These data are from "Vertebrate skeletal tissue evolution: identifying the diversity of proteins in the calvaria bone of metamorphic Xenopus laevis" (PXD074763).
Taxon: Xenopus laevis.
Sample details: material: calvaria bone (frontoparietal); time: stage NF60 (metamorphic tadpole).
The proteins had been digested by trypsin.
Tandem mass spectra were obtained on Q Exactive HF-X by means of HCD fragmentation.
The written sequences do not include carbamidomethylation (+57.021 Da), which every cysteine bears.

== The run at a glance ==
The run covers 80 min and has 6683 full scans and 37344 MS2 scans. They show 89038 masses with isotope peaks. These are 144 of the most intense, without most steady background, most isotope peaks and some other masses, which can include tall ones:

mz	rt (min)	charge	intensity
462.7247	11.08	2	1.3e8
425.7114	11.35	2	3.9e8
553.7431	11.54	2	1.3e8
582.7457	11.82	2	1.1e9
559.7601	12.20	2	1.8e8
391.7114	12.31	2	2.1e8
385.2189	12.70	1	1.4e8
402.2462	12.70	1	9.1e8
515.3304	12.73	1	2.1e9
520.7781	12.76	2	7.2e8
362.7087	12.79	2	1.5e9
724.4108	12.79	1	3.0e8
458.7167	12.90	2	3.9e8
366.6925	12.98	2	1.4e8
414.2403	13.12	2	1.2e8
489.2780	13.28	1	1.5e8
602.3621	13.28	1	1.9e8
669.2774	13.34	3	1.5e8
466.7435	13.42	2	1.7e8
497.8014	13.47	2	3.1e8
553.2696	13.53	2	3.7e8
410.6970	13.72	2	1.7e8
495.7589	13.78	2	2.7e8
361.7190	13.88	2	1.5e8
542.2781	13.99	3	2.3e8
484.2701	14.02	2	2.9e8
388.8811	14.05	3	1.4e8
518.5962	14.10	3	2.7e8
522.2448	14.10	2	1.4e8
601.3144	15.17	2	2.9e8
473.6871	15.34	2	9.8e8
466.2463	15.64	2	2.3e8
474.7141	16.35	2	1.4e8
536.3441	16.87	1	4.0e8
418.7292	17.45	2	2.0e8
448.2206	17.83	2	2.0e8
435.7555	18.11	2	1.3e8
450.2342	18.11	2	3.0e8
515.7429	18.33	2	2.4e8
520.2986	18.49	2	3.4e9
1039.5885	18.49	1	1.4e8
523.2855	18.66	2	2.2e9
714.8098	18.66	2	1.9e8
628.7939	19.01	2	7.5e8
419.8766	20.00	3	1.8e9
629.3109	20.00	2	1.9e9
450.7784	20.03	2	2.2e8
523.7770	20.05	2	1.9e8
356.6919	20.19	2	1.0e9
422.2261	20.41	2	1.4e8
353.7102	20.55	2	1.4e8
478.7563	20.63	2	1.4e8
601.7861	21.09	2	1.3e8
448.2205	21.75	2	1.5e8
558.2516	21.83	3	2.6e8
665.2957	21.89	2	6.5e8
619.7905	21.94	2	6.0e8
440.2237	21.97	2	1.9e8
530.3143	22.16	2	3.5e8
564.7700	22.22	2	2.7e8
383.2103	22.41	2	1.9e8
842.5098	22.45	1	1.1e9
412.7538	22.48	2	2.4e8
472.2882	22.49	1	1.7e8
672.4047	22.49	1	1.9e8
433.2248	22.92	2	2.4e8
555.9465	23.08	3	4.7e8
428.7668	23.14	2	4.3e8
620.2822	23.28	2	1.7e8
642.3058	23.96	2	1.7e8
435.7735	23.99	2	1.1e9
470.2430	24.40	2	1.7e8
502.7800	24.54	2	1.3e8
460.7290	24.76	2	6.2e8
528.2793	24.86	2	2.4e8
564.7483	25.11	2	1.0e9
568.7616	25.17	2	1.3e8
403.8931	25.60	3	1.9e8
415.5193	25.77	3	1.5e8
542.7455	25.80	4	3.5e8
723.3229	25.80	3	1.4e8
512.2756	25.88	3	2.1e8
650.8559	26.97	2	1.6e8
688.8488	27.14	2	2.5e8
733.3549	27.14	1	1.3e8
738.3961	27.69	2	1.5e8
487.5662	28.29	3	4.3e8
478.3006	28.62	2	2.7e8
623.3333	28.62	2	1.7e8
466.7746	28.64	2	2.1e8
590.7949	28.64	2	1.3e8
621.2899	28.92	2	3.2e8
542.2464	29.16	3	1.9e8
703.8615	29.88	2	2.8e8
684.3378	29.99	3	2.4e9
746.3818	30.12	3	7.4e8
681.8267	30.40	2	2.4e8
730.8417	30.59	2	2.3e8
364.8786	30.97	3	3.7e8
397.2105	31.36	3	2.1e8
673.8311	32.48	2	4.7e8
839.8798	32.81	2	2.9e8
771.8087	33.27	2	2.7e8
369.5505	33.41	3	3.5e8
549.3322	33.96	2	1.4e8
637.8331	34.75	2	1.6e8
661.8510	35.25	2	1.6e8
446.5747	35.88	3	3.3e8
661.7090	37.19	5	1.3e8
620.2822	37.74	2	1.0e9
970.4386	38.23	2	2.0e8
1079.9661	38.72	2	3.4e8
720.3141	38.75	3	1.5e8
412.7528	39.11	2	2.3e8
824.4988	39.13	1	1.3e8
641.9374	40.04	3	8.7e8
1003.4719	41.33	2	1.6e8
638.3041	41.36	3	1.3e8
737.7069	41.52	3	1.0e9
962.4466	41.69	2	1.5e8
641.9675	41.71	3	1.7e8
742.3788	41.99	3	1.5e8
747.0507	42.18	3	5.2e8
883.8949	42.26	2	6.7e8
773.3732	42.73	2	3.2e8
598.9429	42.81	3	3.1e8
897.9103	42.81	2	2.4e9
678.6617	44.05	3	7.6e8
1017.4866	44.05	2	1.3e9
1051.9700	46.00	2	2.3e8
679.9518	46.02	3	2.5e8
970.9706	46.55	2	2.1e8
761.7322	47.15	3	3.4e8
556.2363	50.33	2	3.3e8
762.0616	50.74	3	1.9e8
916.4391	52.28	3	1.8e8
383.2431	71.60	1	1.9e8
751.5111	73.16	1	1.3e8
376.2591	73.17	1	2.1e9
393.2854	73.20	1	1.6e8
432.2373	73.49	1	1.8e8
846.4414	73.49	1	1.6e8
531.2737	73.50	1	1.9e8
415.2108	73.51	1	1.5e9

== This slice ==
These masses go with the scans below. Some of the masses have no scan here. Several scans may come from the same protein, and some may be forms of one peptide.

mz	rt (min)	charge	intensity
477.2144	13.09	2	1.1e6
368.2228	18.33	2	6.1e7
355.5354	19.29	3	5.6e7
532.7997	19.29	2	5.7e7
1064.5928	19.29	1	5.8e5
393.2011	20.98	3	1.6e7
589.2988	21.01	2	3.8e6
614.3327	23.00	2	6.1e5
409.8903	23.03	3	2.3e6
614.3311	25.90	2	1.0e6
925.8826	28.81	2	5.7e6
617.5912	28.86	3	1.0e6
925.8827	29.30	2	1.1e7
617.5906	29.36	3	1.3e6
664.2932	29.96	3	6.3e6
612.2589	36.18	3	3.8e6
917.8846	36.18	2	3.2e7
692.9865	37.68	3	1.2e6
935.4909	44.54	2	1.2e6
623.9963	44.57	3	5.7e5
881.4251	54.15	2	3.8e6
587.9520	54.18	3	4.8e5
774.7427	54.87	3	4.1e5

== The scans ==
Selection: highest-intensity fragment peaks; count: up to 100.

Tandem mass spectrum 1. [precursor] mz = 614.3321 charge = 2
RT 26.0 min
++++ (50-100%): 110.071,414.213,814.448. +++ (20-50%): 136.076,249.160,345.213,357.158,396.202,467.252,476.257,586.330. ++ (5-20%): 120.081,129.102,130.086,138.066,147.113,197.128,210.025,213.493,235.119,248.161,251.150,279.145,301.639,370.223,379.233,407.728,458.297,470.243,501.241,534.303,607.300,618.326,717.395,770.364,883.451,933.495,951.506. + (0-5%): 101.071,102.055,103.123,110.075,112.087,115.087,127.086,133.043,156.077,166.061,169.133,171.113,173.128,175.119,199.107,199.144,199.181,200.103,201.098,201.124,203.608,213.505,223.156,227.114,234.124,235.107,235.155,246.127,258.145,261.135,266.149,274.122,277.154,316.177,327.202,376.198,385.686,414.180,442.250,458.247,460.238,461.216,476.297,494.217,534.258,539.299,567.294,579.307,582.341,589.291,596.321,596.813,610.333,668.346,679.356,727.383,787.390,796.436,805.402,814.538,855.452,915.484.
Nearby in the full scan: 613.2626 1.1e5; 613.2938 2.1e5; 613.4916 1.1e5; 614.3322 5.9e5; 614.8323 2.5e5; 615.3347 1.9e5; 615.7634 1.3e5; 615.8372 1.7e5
Candidates, best first:
  YIHPVCLPTK (confidence 0.99)
Protein: Prothrombin (f2.L, Q4QR53)
Matched peaks:
147.113: y1
248.161: y2
345.213: y3
458.297: y4
618.326: y5
717.395: y6
814.448: y7
407.728: y7 2+
951.506: y8
476.257: y8 2+
277.154: b2
414.213: b3
610.333: b5
770.364: b6
385.686: b6 2+
883.451: b7
129.102: y1-H2O
130.086: y1-NH3
327.202: y3-H2O
796.436: y7-H2O
933.495: y8-H2O
467.252: y8-H2O 2+
396.202: b3-H2O
249.160: a2
582.341: a5
855.452: a7
169.133: PV-CO internal
171.113: PT-CO internal
197.128: PV internal
199.107: PT internal
223.156: IH-CO internal
235.119: HP internal
246.127: CL-CO internal
251.150: IH internal
274.122: CL internal
357.158: PVC internal
470.243: PVCL internal
494.217: HPVC internal
567.294: PVCLP internal
668.346: PVCLPT internal
110.071: imm H
133.043: imm C(cam)
136.076: imm Y

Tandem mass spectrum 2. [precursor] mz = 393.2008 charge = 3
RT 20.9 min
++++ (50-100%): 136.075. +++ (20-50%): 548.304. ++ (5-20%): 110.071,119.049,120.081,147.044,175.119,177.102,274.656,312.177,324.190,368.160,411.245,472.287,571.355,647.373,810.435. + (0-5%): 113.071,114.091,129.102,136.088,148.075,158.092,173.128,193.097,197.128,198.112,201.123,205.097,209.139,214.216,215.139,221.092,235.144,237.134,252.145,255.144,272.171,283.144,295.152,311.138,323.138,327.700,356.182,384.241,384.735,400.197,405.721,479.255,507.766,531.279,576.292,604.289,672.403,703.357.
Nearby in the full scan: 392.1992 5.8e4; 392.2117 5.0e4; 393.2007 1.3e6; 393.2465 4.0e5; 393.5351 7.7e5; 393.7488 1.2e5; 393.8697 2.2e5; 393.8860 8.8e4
Candidates, best first:
  YGFYVHVHR (confidence 0.99)
Protein: Prothrombin (f2.L, Q4QR53)
Matched peaks:
175.119: y1
312.177: y2
411.245: y3
548.304: y4
274.656: y4 2+
647.373: y5
324.190: y5 2+
810.435: y6
405.721: y6 2+
479.255: y7 2+
507.766: y8 2+
221.092: b2
368.160: b3
158.092: y1-NH3
295.152: y2-NH3
531.279: y4-NH3
193.097: a2
177.102: GF-CO internal
205.097: GF internal
209.139: VH-CO internal
237.134: VH internal
283.144: FY-CO internal
311.138: FY internal
400.197: YVH internal
110.071: imm H
120.081: imm F
136.075: imm Y

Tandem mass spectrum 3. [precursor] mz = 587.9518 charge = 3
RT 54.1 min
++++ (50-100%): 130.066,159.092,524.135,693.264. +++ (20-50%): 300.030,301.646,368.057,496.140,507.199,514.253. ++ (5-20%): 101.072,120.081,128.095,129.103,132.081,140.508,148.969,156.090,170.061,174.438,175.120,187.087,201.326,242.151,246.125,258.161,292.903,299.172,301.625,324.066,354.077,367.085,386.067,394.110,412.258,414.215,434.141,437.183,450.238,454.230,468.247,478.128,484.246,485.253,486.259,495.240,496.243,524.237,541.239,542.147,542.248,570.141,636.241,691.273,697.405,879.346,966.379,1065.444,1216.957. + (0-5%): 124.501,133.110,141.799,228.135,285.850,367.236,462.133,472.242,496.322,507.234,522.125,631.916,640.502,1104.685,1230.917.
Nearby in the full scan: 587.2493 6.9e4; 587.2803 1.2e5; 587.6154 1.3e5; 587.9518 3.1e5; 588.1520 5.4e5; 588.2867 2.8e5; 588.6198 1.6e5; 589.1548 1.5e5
Candidates, best first:
  WVQLGIVSWGEGCDR (confidence 0.99)
Protein: Prothrombin (f2.L, Q4QR53)
Matched peaks:
175.120: y1
507.199: y4
636.241: y5
693.264: y6
879.346: y7
966.379: y8
1065.444: y9
414.215: b3
697.405: b6
258.161: a2
299.172: QLG internal
412.258: QLGI internal
462.133: EGCD internal
101.072: imm Q
159.092: imm W

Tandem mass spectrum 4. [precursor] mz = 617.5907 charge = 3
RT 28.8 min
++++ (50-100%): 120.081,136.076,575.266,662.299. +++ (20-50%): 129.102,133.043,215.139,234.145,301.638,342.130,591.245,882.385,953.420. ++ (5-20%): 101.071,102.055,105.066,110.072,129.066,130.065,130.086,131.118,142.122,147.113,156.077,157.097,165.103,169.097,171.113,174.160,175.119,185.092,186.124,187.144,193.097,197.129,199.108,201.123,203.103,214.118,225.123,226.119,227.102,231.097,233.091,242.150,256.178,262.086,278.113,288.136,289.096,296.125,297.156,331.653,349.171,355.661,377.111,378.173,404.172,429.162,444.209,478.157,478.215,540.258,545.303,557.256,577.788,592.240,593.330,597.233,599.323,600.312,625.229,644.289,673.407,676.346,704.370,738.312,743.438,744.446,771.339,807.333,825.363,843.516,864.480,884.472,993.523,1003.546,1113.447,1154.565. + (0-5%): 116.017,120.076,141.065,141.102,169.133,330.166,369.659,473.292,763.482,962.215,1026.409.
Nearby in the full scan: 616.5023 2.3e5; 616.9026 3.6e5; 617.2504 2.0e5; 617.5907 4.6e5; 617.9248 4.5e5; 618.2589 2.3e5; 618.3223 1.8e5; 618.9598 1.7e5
Candidates, best first:
  ITDNM[+15.9949]FCAGYSPEDSK (confidence 0.99)
Protein: Prothrombin (f2.L, Q4QR53)
Matched peaks:
147.113: y1
234.145: y2
349.171: y3
478.215: y4
575.266: y5
288.136: y5 2+
662.299: y6
331.653: y6 2+
825.363: y7
882.385: y8
953.420: y9
1113.447: y10
215.139: b2
330.166: b3
444.209: b4
591.245: b5
738.312: b6
1026.409: b9
129.102: y1-H2O
130.086: y1-NH3
231.097: y4-NH3 2+
557.256: y5-H2O
644.289: y6-H2O
197.129: b2-H2O
187.144: a2
101.071: AG-CO internal
129.066: AG internal
157.097: SP-CO internal
185.092: SP internal
199.108: PE-CO internal
227.102: PE internal
262.086: NM[+15.9949] internal
289.096: CAG internal
342.130: PED internal
377.111: DNM[+15.9949] internal
429.162: SPED internal
478.157: TDNM[+15.9949] internal
102.055: imm E
120.081: imm F
133.043: imm C(cam)
136.076: imm Y

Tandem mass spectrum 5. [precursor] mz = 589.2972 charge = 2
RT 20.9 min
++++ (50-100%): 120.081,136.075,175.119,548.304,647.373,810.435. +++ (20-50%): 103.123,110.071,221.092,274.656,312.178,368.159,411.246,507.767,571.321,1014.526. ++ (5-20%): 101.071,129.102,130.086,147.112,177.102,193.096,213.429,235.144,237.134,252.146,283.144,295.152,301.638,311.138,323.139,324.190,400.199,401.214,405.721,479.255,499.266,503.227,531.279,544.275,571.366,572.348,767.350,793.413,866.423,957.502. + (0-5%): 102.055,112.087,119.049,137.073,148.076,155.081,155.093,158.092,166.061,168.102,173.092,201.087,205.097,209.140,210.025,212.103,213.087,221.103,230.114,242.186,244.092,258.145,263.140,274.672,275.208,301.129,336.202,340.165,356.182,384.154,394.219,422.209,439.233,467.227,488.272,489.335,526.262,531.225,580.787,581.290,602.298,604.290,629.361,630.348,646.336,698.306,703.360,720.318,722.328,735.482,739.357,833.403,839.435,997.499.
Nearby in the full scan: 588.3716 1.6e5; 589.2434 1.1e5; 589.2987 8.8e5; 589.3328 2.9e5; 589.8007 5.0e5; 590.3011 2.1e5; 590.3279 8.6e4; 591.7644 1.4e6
The same neutral mass as scan 2, in a different charge state and at about the same time. Shared peaks include that scan's y4, y4 2+, y5, y5 2+, y6, y6 2+, y7 2+ and y8 2+.
Candidates, best first:
  YGFYVHVHR (confidence 0.99)
Protein: Prothrombin (f2.L, Q4QR53)
Matched peaks:
175.119: y1
312.178: y2
411.246: y3
548.304: y4
274.656: y4 2+
647.373: y5
324.190: y5 2+
810.435: y6
405.721: y6 2+
957.502: y7
479.255: y7 2+
1014.526: y8
507.767: y8 2+
221.092: b2
368.159: b3
531.225: b4
767.350: b6
866.423: b7
158.092: y1-NH3
295.152: y2-NH3
394.219: y3-NH3
531.279: y4-NH3
630.348: y5-NH3
793.413: y6-NH3
997.499: y8-NH3
193.096: a2
340.165: a3
503.227: a4
739.357: a6
580.787: precursor-NH3 2+
177.102: GF-CO internal
205.097: GF internal
209.140: VH-CO internal
235.144: YV-CO internal
237.134: VH internal
263.140: YV internal
283.144: FY-CO internal
311.138: FY internal
336.202: VHV internal
400.199: YVH internal
467.227: GFYV internal
499.266: YVHV internal
110.071: imm H
112.087: imm R-NH3
120.081: imm F
136.075: imm Y
581.290: precursor-NH3 2+ isotope

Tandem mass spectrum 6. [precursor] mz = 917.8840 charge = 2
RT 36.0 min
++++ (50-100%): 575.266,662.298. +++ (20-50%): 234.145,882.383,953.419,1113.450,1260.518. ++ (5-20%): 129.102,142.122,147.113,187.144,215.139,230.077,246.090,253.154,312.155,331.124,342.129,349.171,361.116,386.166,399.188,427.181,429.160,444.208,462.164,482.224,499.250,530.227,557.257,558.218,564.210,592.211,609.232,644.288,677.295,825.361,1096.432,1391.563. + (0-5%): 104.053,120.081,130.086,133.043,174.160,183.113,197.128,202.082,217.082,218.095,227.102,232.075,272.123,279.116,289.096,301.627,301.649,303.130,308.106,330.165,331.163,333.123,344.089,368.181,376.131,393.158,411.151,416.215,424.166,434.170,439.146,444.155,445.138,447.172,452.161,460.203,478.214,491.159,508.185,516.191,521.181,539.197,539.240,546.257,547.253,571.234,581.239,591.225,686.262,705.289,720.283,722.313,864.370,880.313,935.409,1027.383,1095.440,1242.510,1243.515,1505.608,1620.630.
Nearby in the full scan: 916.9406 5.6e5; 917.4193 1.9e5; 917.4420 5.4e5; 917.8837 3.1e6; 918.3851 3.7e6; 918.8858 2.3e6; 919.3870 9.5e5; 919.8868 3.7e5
Relative to scan 4, the neutral mass is about 16.00 Da lighter. Recurring here: that scan's y3, y4, y5, y6, y7, y8, y9 and y10. Moved by the same mass: scan 4's b6 to 722.313.
Candidates, best first:
  ITDNMFCAGYSPEDSK (confidence 0.99)
Protein: Prothrombin (f2.L, Q4QR53)
Matched peaks:
147.113: y1
234.145: y2
349.171: y3
478.214: y4
575.266: y5
662.298: y6
825.361: y7
882.383: y8
953.419: y9
1113.450: y10
1391.563: y12
1505.608: y13
1620.630: y14
215.139: b2
330.165: b3
444.208: b4
722.313: b6
129.102: y1-H2O
130.086: y1-NH3
331.163: y3-H2O
460.203: y4-H2O
557.257: y5-H2O
644.288: y6-H2O
864.370: y8-H2O
935.409: y9-H2O
1095.440: y10-H2O
1096.432: y10-NH3
197.128: b2-H2O
312.155: b3-H2O
427.181: b4-NH3
558.218: b5-NH3
705.289: b6-NH3
187.144: a2
416.215: a4
202.082: DN-CO internal
217.082: TD internal
218.095: NM-CO internal
227.102: PE internal
230.077: DN internal
232.075: CA internal
246.090: NM internal
279.116: MF internal
289.096: CAG internal
308.106: FC internal
331.124: TDN internal
342.129: PED internal
361.116: DNM internal
393.158: NMF internal
429.160: SPED internal
439.146: MFC internal
452.161: CAGY internal
462.164: TDNM internal
508.185: DNMF internal
104.053: imm M
120.081: imm F
133.043: imm C(cam)

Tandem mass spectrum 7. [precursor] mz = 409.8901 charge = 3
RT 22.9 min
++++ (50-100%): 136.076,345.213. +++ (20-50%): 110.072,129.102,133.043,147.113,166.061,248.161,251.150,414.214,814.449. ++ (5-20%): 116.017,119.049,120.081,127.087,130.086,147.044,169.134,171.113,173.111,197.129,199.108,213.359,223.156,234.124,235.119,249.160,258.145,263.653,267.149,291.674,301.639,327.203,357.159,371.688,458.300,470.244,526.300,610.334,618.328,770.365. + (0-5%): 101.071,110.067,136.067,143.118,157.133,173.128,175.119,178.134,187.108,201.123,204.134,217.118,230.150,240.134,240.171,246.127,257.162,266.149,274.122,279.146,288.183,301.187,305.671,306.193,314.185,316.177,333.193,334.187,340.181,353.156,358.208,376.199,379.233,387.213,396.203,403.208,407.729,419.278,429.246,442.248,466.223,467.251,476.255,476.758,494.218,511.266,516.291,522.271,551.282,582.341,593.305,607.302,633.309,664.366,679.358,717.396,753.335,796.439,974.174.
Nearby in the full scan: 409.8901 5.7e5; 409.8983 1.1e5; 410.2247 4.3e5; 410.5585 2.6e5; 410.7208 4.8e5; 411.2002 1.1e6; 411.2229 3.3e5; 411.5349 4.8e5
Same neutral mass as scan 1, at another charge, but 3 min earlier. Recurring here: scan 1's y2, y3, y4, y5, y6, y7, y7 2+ and y8 2+.
Candidates, best first:
  YIHPVCLPTK (confidence 0.99)
Protein: Prothrombin (f2.L, Q4QR53)
Matched peaks:
147.113: y1
248.161: y2
345.213: y3
173.111: y3 2+
458.300: y4
618.328: y5
717.396: y6
814.449: y7
407.729: y7 2+
476.255: y8 2+
414.214: b3
511.266: b4
610.334: b5
305.671: b5 2+
770.365: b6
129.102: y1-H2O
130.086: y1-NH3
230.150: y2-H2O
327.203: y3-H2O
796.439: y7-H2O
467.251: y8-H2O 2+
396.203: b3-H2O
249.160: a2
582.341: a5
169.134: PV-CO internal
171.113: PT-CO internal
197.129: PV internal
199.108: PT internal
223.156: IH-CO internal
235.119: HP internal
246.127: CL-CO internal
251.150: IH internal
274.122: CL internal
334.187: HPV internal
357.159: PVC internal
470.244: PVCL internal
494.218: HPVC internal
110.072: imm H
133.043: imm C(cam)
136.076: imm Y

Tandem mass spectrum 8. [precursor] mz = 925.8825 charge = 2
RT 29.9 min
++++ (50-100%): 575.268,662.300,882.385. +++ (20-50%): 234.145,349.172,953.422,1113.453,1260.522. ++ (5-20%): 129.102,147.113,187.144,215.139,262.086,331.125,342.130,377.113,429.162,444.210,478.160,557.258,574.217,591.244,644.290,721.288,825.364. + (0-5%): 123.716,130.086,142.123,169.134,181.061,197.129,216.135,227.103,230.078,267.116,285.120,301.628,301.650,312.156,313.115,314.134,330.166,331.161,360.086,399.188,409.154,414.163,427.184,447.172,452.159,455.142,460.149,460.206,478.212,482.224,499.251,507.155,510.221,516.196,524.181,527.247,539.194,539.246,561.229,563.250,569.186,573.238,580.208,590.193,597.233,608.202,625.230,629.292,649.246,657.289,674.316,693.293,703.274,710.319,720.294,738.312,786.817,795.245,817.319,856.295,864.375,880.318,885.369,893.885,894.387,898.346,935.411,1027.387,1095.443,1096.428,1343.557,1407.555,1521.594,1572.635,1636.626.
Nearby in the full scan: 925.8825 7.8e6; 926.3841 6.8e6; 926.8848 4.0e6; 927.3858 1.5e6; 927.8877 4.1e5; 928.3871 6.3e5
Same neutral mass as scan 4, at another charge. The peaks in common include scan 4's y3, y4, y5, y6, y7, y8, y9 and y10.
Candidates, best first:
  ITDNM[+15.9949]FCAGYSPEDSK (confidence 0.99)
Protein: Prothrombin (f2.L, Q4QR53)
Matched peaks:
147.113: y1
234.145: y2
349.172: y3
478.212: y4
575.268: y5
662.300: y6
825.364: y7
882.385: y8
953.422: y9
1113.453: y10
1260.522: y11
1407.555: y12
1521.594: y13
1636.626: y14
215.139: b2
330.166: b3
444.210: b4
591.244: b5
738.312: b6
898.346: b7
129.102: y1-H2O
130.086: y1-NH3
216.135: y2-H2O
331.161: y3-H2O
460.206: y4-H2O
557.258: y5-H2O
644.290: y6-H2O
864.375: y8-H2O
935.411: y9-H2O
1095.443: y10-H2O
1096.428: y10-NH3
1343.557: y12-CH4SO
1572.635: y14-CH4SO
197.129: b2-H2O
312.156: b3-H2O
427.184: b4-NH3
527.247: b5-CH4SO
573.238: b5-H2O
574.217: b5-NH3
674.316: b6-CH4SO
721.288: b6-NH3
187.144: a2
563.250: a5
710.319: a6
893.885: precursor-CH4SO 2+
227.103: PE internal
230.078: DN internal
262.086: NM[+15.9949] internal
313.115: TDN-H2O internal
314.134: SPE internal
331.125: TDN internal
342.130: PED internal
377.113: DNM[+15.9949] internal
409.154: NM[+15.9949]F internal
429.162: SPED internal
452.159: CAGY internal
455.142: M[+15.9949]FC internal
478.160: TDNM[+15.9949] internal
524.181: DNM[+15.9949]F internal
569.186: NM[+15.9949]FC internal
894.387: precursor-CH4SO 2+ isotope

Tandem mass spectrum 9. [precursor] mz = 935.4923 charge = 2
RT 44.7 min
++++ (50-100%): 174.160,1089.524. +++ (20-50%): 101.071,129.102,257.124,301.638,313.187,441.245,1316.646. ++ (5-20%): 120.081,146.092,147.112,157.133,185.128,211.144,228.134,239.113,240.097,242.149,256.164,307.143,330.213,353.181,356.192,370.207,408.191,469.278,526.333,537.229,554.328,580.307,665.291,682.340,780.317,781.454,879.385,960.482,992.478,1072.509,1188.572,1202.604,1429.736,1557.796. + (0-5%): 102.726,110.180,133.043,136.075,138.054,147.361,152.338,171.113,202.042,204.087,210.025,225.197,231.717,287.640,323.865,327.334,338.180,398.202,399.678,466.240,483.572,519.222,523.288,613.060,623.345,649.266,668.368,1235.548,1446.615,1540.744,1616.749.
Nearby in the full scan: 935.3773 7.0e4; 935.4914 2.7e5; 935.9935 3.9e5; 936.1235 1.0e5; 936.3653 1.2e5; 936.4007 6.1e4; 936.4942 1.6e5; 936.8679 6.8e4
Candidates, best first:
  ALQQINLPIVDQETCK (confidence 0.99)
Protein: Prothrombin (f2.L, Q4QR53)
Matched peaks:
147.112: y1
307.143: y2
408.191: y3
537.229: y4
665.291: y5
780.317: y6
879.385: y7
992.478: y8
1089.524: y9
1202.604: y10
1316.646: y11
1429.736: y12
1557.796: y13
185.128: b2
313.187: b3
441.245: b4
554.328: b5
668.368: b6
781.454: b7
129.102: y1-H2O
519.222: y4-H2O
157.133: a2
526.333: a5
211.144: LP internal
228.134: IN internal
242.149: LQ internal
257.124: QQ internal
356.192: QIN internal
370.207: LQQ internal
469.278: QINL internal
682.340: PIVDQE internal
101.071: imm Q
133.043: imm C(cam)

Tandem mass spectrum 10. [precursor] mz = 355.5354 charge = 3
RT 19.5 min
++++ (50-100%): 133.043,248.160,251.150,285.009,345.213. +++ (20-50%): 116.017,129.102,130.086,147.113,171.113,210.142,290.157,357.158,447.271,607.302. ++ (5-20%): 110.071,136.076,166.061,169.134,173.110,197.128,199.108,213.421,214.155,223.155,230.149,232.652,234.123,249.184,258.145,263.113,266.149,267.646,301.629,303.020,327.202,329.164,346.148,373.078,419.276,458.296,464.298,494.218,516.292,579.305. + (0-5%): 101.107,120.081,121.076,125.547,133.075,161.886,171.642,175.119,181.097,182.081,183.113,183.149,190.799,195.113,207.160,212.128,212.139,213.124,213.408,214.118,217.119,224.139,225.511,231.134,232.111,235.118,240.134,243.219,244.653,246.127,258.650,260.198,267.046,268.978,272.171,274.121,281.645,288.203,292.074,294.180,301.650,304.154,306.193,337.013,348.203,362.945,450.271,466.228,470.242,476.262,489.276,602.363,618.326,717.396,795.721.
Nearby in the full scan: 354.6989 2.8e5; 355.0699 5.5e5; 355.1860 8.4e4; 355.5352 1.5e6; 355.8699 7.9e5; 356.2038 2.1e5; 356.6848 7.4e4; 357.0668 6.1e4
Relative to scan 7, the neutral mass is about 163.06 Da lighter. Recurring here: that scan's y1, y2, y3, y3 2+, y4, y5, y6 and y8 2+. Shifted by that mass, divided by the ion's charge: that scan's b3 to 251.150 (b2 here), b4 to 348.203 (b3 here), b5 to 447.271 (b4 here), b5 2+ to 224.139 (b4 2+ here), b6 to 607.302 (b5 here).
Candidates, best first:
  IHPVCLPTK (confidence 0.99)
Protein: Prothrombin (f2.L, Q4QR53)
Matched peaks:
147.113: y1
248.160: y2
345.213: y3
173.110: y3 2+
458.296: y4
618.326: y5
717.396: y6
476.262: y8 2+
251.150: b2
348.203: b3
447.271: b4
224.139: b4 2+
607.302: b5
304.154: b5 2+
129.102: y1-H2O
130.086: y1-NH3
230.149: y2-H2O
231.134: y2-NH3
327.202: y3-H2O
223.155: a2
419.276: a4
579.305: a5
169.134: PV-CO internal
171.113: PT-CO internal
181.097: PT-H2O internal
197.128: PV internal
199.108: PT internal
235.118: HP internal
246.127: CL-CO internal
274.121: CL internal
357.158: PVC internal
470.242: PVCL internal
494.218: HPVC internal
101.107: imm K
110.071: imm H
133.043: imm C(cam)

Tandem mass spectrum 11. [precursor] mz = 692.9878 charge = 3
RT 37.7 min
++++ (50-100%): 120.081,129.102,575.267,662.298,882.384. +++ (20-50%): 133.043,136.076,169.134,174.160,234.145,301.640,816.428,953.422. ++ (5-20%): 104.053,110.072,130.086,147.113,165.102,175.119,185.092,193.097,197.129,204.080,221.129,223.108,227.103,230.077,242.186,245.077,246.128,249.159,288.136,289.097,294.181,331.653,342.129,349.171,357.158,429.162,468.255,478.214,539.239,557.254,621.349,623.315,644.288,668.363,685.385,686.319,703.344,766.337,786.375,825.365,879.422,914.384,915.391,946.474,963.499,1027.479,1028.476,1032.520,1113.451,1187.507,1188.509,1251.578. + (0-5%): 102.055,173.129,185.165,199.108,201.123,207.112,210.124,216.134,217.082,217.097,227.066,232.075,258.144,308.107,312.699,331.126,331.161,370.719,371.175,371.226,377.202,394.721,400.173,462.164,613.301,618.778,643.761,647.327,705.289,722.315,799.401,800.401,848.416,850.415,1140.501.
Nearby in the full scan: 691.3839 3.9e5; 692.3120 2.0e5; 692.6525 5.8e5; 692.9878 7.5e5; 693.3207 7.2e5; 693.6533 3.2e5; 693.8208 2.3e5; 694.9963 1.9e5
Candidates, best first:
  IKITDNMFCAGYSPEDSK via the M+1 peak (confidence 0.99)
Protein: Prothrombin (f2.L, Q4QR53)
Matched peaks:
147.113: y1
234.145: y2
349.171: y3
478.214: y4
575.267: y5
288.136: y5 2+
662.298: y6
331.653: y6 2+
825.365: y7
882.384: y8
953.422: y9
1113.451: y10
242.186: b2
685.385: b6
816.428: b7
963.499: b8
1251.578: b11
129.102: y1-H2O
130.086: y1-NH3
216.134: y2-H2O
331.161: y3-H2O
557.254: y5-H2O
644.288: y6-H2O
169.134: b3-H2O 2+
668.363: b6-NH3
799.401: b7-NH3
946.474: b8-NH3
185.092: SP internal
199.108: PE-CO internal
204.080: CA-CO internal
217.082: TD internal
227.066: ED-H2O internal
227.103: PE internal
230.077: DN internal
232.075: CA internal
245.077: ED internal
289.097: CAG internal
308.107: FC internal
331.126: TDN internal
342.129: PED internal
429.162: SPED internal
462.164: TDNM internal
102.055: imm E
104.053: imm M
120.081: imm F
133.043: imm C(cam)
136.076: imm Y
800.401: b7-NH3 isotope

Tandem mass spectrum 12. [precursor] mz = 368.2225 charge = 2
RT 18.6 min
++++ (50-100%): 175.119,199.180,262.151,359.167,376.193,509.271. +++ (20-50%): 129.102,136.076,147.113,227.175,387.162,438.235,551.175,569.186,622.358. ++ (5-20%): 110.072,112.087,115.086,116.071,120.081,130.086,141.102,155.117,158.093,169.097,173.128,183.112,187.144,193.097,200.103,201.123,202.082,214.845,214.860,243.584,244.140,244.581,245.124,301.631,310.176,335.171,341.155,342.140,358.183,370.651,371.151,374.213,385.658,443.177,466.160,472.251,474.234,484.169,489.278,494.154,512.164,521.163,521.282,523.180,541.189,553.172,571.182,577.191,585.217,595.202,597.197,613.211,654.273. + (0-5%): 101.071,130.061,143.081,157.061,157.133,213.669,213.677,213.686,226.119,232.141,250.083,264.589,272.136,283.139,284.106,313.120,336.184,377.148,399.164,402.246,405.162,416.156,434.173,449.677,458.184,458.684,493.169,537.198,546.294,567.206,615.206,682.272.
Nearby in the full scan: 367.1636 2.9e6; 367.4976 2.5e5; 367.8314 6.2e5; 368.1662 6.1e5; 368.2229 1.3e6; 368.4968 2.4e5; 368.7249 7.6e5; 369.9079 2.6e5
Candidates, best first:
  LLAAGYK (confidence 0.80)
Protein: Prothrombin (f2.L, Q4QR53), if the peptide is right
Matched peaks:
147.113: y1
310.176: y2
438.235: y4
509.271: y5
622.358: y6
227.175: b2
129.102: y1-H2O
130.086: y1-NH3
199.180: a2
200.103: AAG internal
136.076: imm Y

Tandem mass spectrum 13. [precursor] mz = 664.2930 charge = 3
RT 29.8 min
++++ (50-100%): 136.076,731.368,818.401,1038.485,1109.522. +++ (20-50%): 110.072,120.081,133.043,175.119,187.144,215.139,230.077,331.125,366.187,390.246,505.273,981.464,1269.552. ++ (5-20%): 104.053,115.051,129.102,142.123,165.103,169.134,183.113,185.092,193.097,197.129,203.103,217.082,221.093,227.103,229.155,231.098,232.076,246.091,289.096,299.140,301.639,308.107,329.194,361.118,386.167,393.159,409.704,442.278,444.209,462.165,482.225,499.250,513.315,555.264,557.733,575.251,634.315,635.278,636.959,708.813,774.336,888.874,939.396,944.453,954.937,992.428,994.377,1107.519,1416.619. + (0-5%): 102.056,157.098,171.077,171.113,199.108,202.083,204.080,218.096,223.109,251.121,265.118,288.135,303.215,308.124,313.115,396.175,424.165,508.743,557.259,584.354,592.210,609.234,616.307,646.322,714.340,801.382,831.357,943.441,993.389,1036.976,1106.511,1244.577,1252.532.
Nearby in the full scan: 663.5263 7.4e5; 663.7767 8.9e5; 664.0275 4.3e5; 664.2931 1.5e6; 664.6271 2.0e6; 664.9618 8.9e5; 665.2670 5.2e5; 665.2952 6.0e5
Against scan 6, the neutral mass is about 156.10 Da heavier. Shared peaks include scan 6's b2 and b4. Shifted by that mass: scan 6's y1 to 303.215 (y2 here), y2 to 390.246 (y3 here), y3 to 505.273 (y4 here), y4 to 634.315 (y5 here), y5 to 731.368 (y6 here).
Candidates, best first:
  ITDNMFCAGYSPEDSKR (confidence 0.99)
Protein: Prothrombin (f2.L, Q4QR53)
Matched peaks:
175.119: y1
303.215: y2
390.246: y3
505.273: y4
634.315: y5
731.368: y6
366.187: y6 2+
818.401: y7
409.704: y7 2+
981.464: y8
1038.485: y9
1109.522: y10
555.264: y10 2+
1269.552: y11
635.278: y11 2+
1416.619: y12
708.813: y12 2+
774.336: y13 2+
831.357: y14 2+
888.874: y15 2+
939.396: y16 2+
215.139: b2
444.209: b4
575.251: b5
616.307: y5-H2O
714.340: y6-NH3
801.382: y7-NH3
1252.532: y11-NH3
197.129: b2-H2O
993.389: b9-NH3
187.144: a2
157.098: SP-CO internal
185.092: SP internal
193.097: GY-CO internal
199.108: PE-CO internal
202.083: DN-CO internal
204.080: CA-CO internal
217.082: TD internal
218.096: NM-CO internal
221.093: GY internal
227.103: PE internal
230.077: DN internal
232.076: CA internal
246.091: NM internal
289.096: CAG internal
308.107: FC internal
308.124: GYS internal
313.115: TDN-H2O internal
331.125: TDN internal
361.118: DNM internal
393.159: NMF internal
462.165: TDNM internal
557.259: PEDSK internal
102.056: imm E
104.053: imm M
120.081: imm F
133.043: imm C(cam)
136.076: imm Y

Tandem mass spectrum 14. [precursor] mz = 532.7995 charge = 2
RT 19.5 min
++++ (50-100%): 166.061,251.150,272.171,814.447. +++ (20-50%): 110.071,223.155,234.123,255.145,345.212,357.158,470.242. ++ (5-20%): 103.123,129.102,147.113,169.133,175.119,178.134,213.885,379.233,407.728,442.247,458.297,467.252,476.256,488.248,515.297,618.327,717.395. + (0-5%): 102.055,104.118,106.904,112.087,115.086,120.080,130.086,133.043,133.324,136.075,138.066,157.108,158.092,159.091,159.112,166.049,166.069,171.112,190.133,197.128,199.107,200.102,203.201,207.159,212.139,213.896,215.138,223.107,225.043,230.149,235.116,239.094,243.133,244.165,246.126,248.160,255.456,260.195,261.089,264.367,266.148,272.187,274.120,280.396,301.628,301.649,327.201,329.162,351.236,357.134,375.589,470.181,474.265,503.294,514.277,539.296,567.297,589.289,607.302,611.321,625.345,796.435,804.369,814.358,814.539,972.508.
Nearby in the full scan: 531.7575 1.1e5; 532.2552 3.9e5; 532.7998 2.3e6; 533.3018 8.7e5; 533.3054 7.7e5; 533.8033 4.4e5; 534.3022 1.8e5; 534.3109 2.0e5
The same neutral mass as scan 10, in a different charge state and at about the same time. Shared peaks include that scan's b5, y1, y2, y3, y4, y5, y6 and y8 2+.
Candidates, best first:
  IHPVCLPTK (confidence 0.99)
Protein: Prothrombin (f2.L, Q4QR53)
Matched peaks:
147.113: y1
248.160: y2
345.212: y3
458.297: y4
618.327: y5
717.395: y6
814.447: y7
407.728: y7 2+
476.256: y8 2+
251.150: b2
607.302: b5
129.102: y1-H2O
130.086: y1-NH3
230.149: y2-H2O
327.201: y3-H2O
796.435: y7-H2O
467.252: y8-H2O 2+
589.289: b5-H2O
223.155: a2
169.133: PV-CO internal
171.112: PT-CO internal
197.128: PV internal
199.107: PT internal
235.116: HP internal
246.126: CL-CO internal
274.120: CL internal
357.158: PVC internal
470.242: PVCL internal
567.297: PVCLP internal
110.071: imm H
133.043: imm C(cam)

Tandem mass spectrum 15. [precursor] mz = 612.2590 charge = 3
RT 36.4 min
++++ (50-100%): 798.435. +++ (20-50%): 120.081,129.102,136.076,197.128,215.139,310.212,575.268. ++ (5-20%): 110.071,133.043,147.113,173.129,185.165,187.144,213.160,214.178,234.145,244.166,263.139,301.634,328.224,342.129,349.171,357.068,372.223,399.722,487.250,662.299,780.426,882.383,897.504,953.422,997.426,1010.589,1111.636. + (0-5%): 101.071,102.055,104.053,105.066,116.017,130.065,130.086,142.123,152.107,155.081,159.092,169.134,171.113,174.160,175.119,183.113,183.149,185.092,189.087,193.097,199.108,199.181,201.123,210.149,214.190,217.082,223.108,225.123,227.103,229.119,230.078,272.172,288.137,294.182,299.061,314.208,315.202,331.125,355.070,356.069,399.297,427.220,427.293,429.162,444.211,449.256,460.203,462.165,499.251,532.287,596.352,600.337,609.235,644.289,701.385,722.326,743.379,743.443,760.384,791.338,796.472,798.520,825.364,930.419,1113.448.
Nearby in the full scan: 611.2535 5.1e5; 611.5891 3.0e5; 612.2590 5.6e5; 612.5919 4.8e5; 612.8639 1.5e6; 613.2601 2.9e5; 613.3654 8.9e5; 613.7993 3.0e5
Same neutral mass as scan 6, in a different charge state and at about the same time. Shared peaks include scan 6's y2, y3, y5, y6, y7, y8, y9 and y10.
Candidates, best first:
  ITDNMFCAGYSPEDSK (confidence 0.99)
Protein: Prothrombin (f2.L, Q4QR53)
Matched peaks:
147.113: y1
234.145: y2
349.171: y3
575.268: y5
288.137: y5 2+
662.299: y6
825.364: y7
882.383: y8
953.422: y9
1113.448: y10
215.139: b2
444.211: b4
129.102: y1-H2O
130.086: y1-NH3
460.203: y4-H2O
644.289: y6-H2O
197.128: b2-H2O
187.144: a2
331.125: TDN internal
342.129: PED internal
429.162: SPED internal
462.165: TDNM internal
102.055: imm E
104.053: imm M
120.081: imm F
133.043: imm C(cam)
136.076: imm Y

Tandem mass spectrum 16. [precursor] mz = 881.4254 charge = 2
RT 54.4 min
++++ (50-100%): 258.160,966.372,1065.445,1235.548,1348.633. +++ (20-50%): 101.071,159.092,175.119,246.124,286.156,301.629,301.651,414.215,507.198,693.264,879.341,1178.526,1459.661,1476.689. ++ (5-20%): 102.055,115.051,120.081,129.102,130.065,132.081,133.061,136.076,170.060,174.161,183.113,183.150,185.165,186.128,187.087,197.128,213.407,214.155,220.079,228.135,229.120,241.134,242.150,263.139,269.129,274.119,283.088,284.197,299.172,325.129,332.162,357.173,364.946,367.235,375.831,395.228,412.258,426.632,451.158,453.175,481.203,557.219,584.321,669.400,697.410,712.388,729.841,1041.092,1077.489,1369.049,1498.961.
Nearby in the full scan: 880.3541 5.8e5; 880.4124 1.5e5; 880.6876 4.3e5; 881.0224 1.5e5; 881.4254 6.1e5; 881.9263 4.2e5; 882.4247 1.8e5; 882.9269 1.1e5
Same neutral mass as scan 3, in a different charge state and at about the same time. The peaks in common include that scan's b3, b6, y1, y4, y6, y7, y8 and y9.
Candidates, best first:
  WVQLGIVSWGEGCDR (confidence 0.99)
Protein: Prothrombin (f2.L, Q4QR53)
Matched peaks:
175.119: y1
507.198: y4
693.264: y6
879.341: y7
966.372: y8
1065.445: y9
1178.526: y10
1235.548: y11
1348.633: y12
1476.689: y13
286.156: b2
414.215: b3
584.321: b5
697.410: b6
1459.661: y13-NH3
729.841: y13-H2O 2+
258.160: a2
214.155: QL-CO internal
228.135: VQ internal
242.150: QL internal
246.124: SW-CO internal
274.119: SW internal
284.197: LGI internal
299.172: QLG internal
412.258: QLGI internal
101.071: imm Q
102.055: imm E
159.092: imm W

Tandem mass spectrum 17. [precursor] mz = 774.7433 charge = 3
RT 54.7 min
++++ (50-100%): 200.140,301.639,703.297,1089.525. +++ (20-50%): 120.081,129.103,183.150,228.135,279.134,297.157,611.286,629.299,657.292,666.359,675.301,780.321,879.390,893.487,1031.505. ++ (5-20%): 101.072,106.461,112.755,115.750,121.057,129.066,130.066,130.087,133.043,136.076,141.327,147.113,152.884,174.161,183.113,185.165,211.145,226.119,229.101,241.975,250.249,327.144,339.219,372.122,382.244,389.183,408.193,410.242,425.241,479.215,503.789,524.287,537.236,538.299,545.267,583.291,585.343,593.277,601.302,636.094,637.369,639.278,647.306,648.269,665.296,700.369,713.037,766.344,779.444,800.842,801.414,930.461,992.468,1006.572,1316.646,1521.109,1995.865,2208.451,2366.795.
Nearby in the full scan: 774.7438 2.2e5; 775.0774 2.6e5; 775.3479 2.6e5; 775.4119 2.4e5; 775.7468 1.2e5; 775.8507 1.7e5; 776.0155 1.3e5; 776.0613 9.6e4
Against scan 9, the neutral mass is about 452.24 Da heavier. Recurring here: scan 9's y3, y4, y5, y6, y7, y8, y9 and y11. Shifted by that mass: scan 9's b2 to 637.369 (b6 here), b4 to 893.487 (b8 here), b5 to 1006.572 (b9 here).
Candidates, best first:
  NLPQALQQINLPIVDQETCK (confidence 0.99)
Protein: Prothrombin (f2.L, Q4QR53)
Matched peaks:
147.113: y1
408.193: y3
537.236: y4
665.296: y5
780.321: y6
879.390: y7
992.468: y8
1089.525: y9
545.267: y9 2+
1316.646: y11
228.135: b2
524.287: b5
637.369: b6
893.487: b8
1006.572: b9
129.103: y1-H2O
130.087: y1-NH3
648.269: y5-NH3
200.140: a2
297.157: PQA internal
410.242: LPQA internal
425.241: PIVD internal
538.299: PQALQ internal
666.359: PQALQQ internal
101.072: imm Q
133.043: imm C(cam)

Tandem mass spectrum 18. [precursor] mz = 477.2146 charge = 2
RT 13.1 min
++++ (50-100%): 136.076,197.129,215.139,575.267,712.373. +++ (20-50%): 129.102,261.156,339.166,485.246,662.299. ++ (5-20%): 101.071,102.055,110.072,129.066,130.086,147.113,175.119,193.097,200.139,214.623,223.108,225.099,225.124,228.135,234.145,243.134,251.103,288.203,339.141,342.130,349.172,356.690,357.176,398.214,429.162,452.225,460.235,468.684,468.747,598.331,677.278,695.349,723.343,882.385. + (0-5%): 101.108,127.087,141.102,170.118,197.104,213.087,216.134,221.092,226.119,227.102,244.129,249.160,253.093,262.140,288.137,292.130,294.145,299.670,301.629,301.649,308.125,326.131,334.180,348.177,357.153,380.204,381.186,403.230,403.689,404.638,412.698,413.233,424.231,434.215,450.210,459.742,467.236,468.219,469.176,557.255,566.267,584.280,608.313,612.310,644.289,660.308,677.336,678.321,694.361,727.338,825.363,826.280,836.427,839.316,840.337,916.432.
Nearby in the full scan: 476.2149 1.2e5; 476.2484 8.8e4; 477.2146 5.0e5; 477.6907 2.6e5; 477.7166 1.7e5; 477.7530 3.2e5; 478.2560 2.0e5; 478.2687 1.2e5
Against scan 6, this peptide measures about 881.34 Da lighter. Recurring here: that scan's y1, y2, y3, y5, y6, y7 and y8.
Candidates, best first:
  AGYSPEDSK (confidence 0.99)
Protein: Prothrombin (f2.L, Q4QR53)
Matched peaks:
147.113: y1
234.145: y2
349.172: y3
575.267: y5
288.137: y5 2+
662.299: y6
825.363: y7
882.385: y8
129.066: b2
292.130: b3
129.102: y1-H2O
130.086: y1-NH3
216.134: y2-H2O
557.255: y5-H2O
644.289: y6-H2O
101.071: a2
308.125: GYS internal
342.130: PED internal
429.162: SPED internal
101.108: imm K
102.055: imm E
136.076: imm Y

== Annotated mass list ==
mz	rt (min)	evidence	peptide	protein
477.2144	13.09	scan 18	AGYSPEDSK	f2.L
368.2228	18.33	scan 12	LLAAGYK (uncertain)	f2.L, if the peptide is right
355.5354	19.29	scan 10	IHPVCLPTK	f2.L
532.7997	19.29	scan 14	IHPVCLPTK	f2.L
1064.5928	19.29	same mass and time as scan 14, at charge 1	IHPVCLPTK	f2.L
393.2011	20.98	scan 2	YGFYVHVHR	f2.L
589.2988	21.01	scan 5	YGFYVHVHR	f2.L
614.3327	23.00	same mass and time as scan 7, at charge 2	YIHPVCLPTK	f2.L
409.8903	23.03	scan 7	YIHPVCLPTK	f2.L
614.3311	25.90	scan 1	YIHPVCLPTK	f2.L
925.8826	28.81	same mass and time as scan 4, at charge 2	ITDNM[+15.9949]FCAGYSPEDSK	f2.L
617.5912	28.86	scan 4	ITDNM[+15.9949]FCAGYSPEDSK	f2.L
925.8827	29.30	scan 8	ITDNM[+15.9949]FCAGYSPEDSK	f2.L
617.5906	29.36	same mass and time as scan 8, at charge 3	ITDNM[+15.9949]FCAGYSPEDSK	f2.L
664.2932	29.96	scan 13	ITDNMFCAGYSPEDSKR	f2.L
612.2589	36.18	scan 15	ITDNMFCAGYSPEDSK	f2.L
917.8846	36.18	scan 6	ITDNMFCAGYSPEDSK	f2.L
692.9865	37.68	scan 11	IKITDNMFCAGYSPEDSK via the M+1 peak	f2.L
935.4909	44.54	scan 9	ALQQINLPIVDQETCK	f2.L
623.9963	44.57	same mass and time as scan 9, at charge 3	ALQQINLPIVDQETCK	f2.L
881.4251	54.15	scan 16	WVQLGIVSWGEGCDR	f2.L
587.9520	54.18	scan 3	WVQLGIVSWGEGCDR	f2.L
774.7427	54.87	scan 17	NLPQALQQINLPIVDQETCK	f2.L

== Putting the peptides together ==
- Scans 1, 2, 3, 4, 5, 6, 7, 8, 9, 10, 11, 13, 14, 15, 16, 17 and 18: 10 peptides of Prothrombin (f2.L, Q4QR53). These scans cover residues 462-471, 502-521, 526-544, 566-580 and 584-592 of its 607 residues. Scan 12 may belong here too.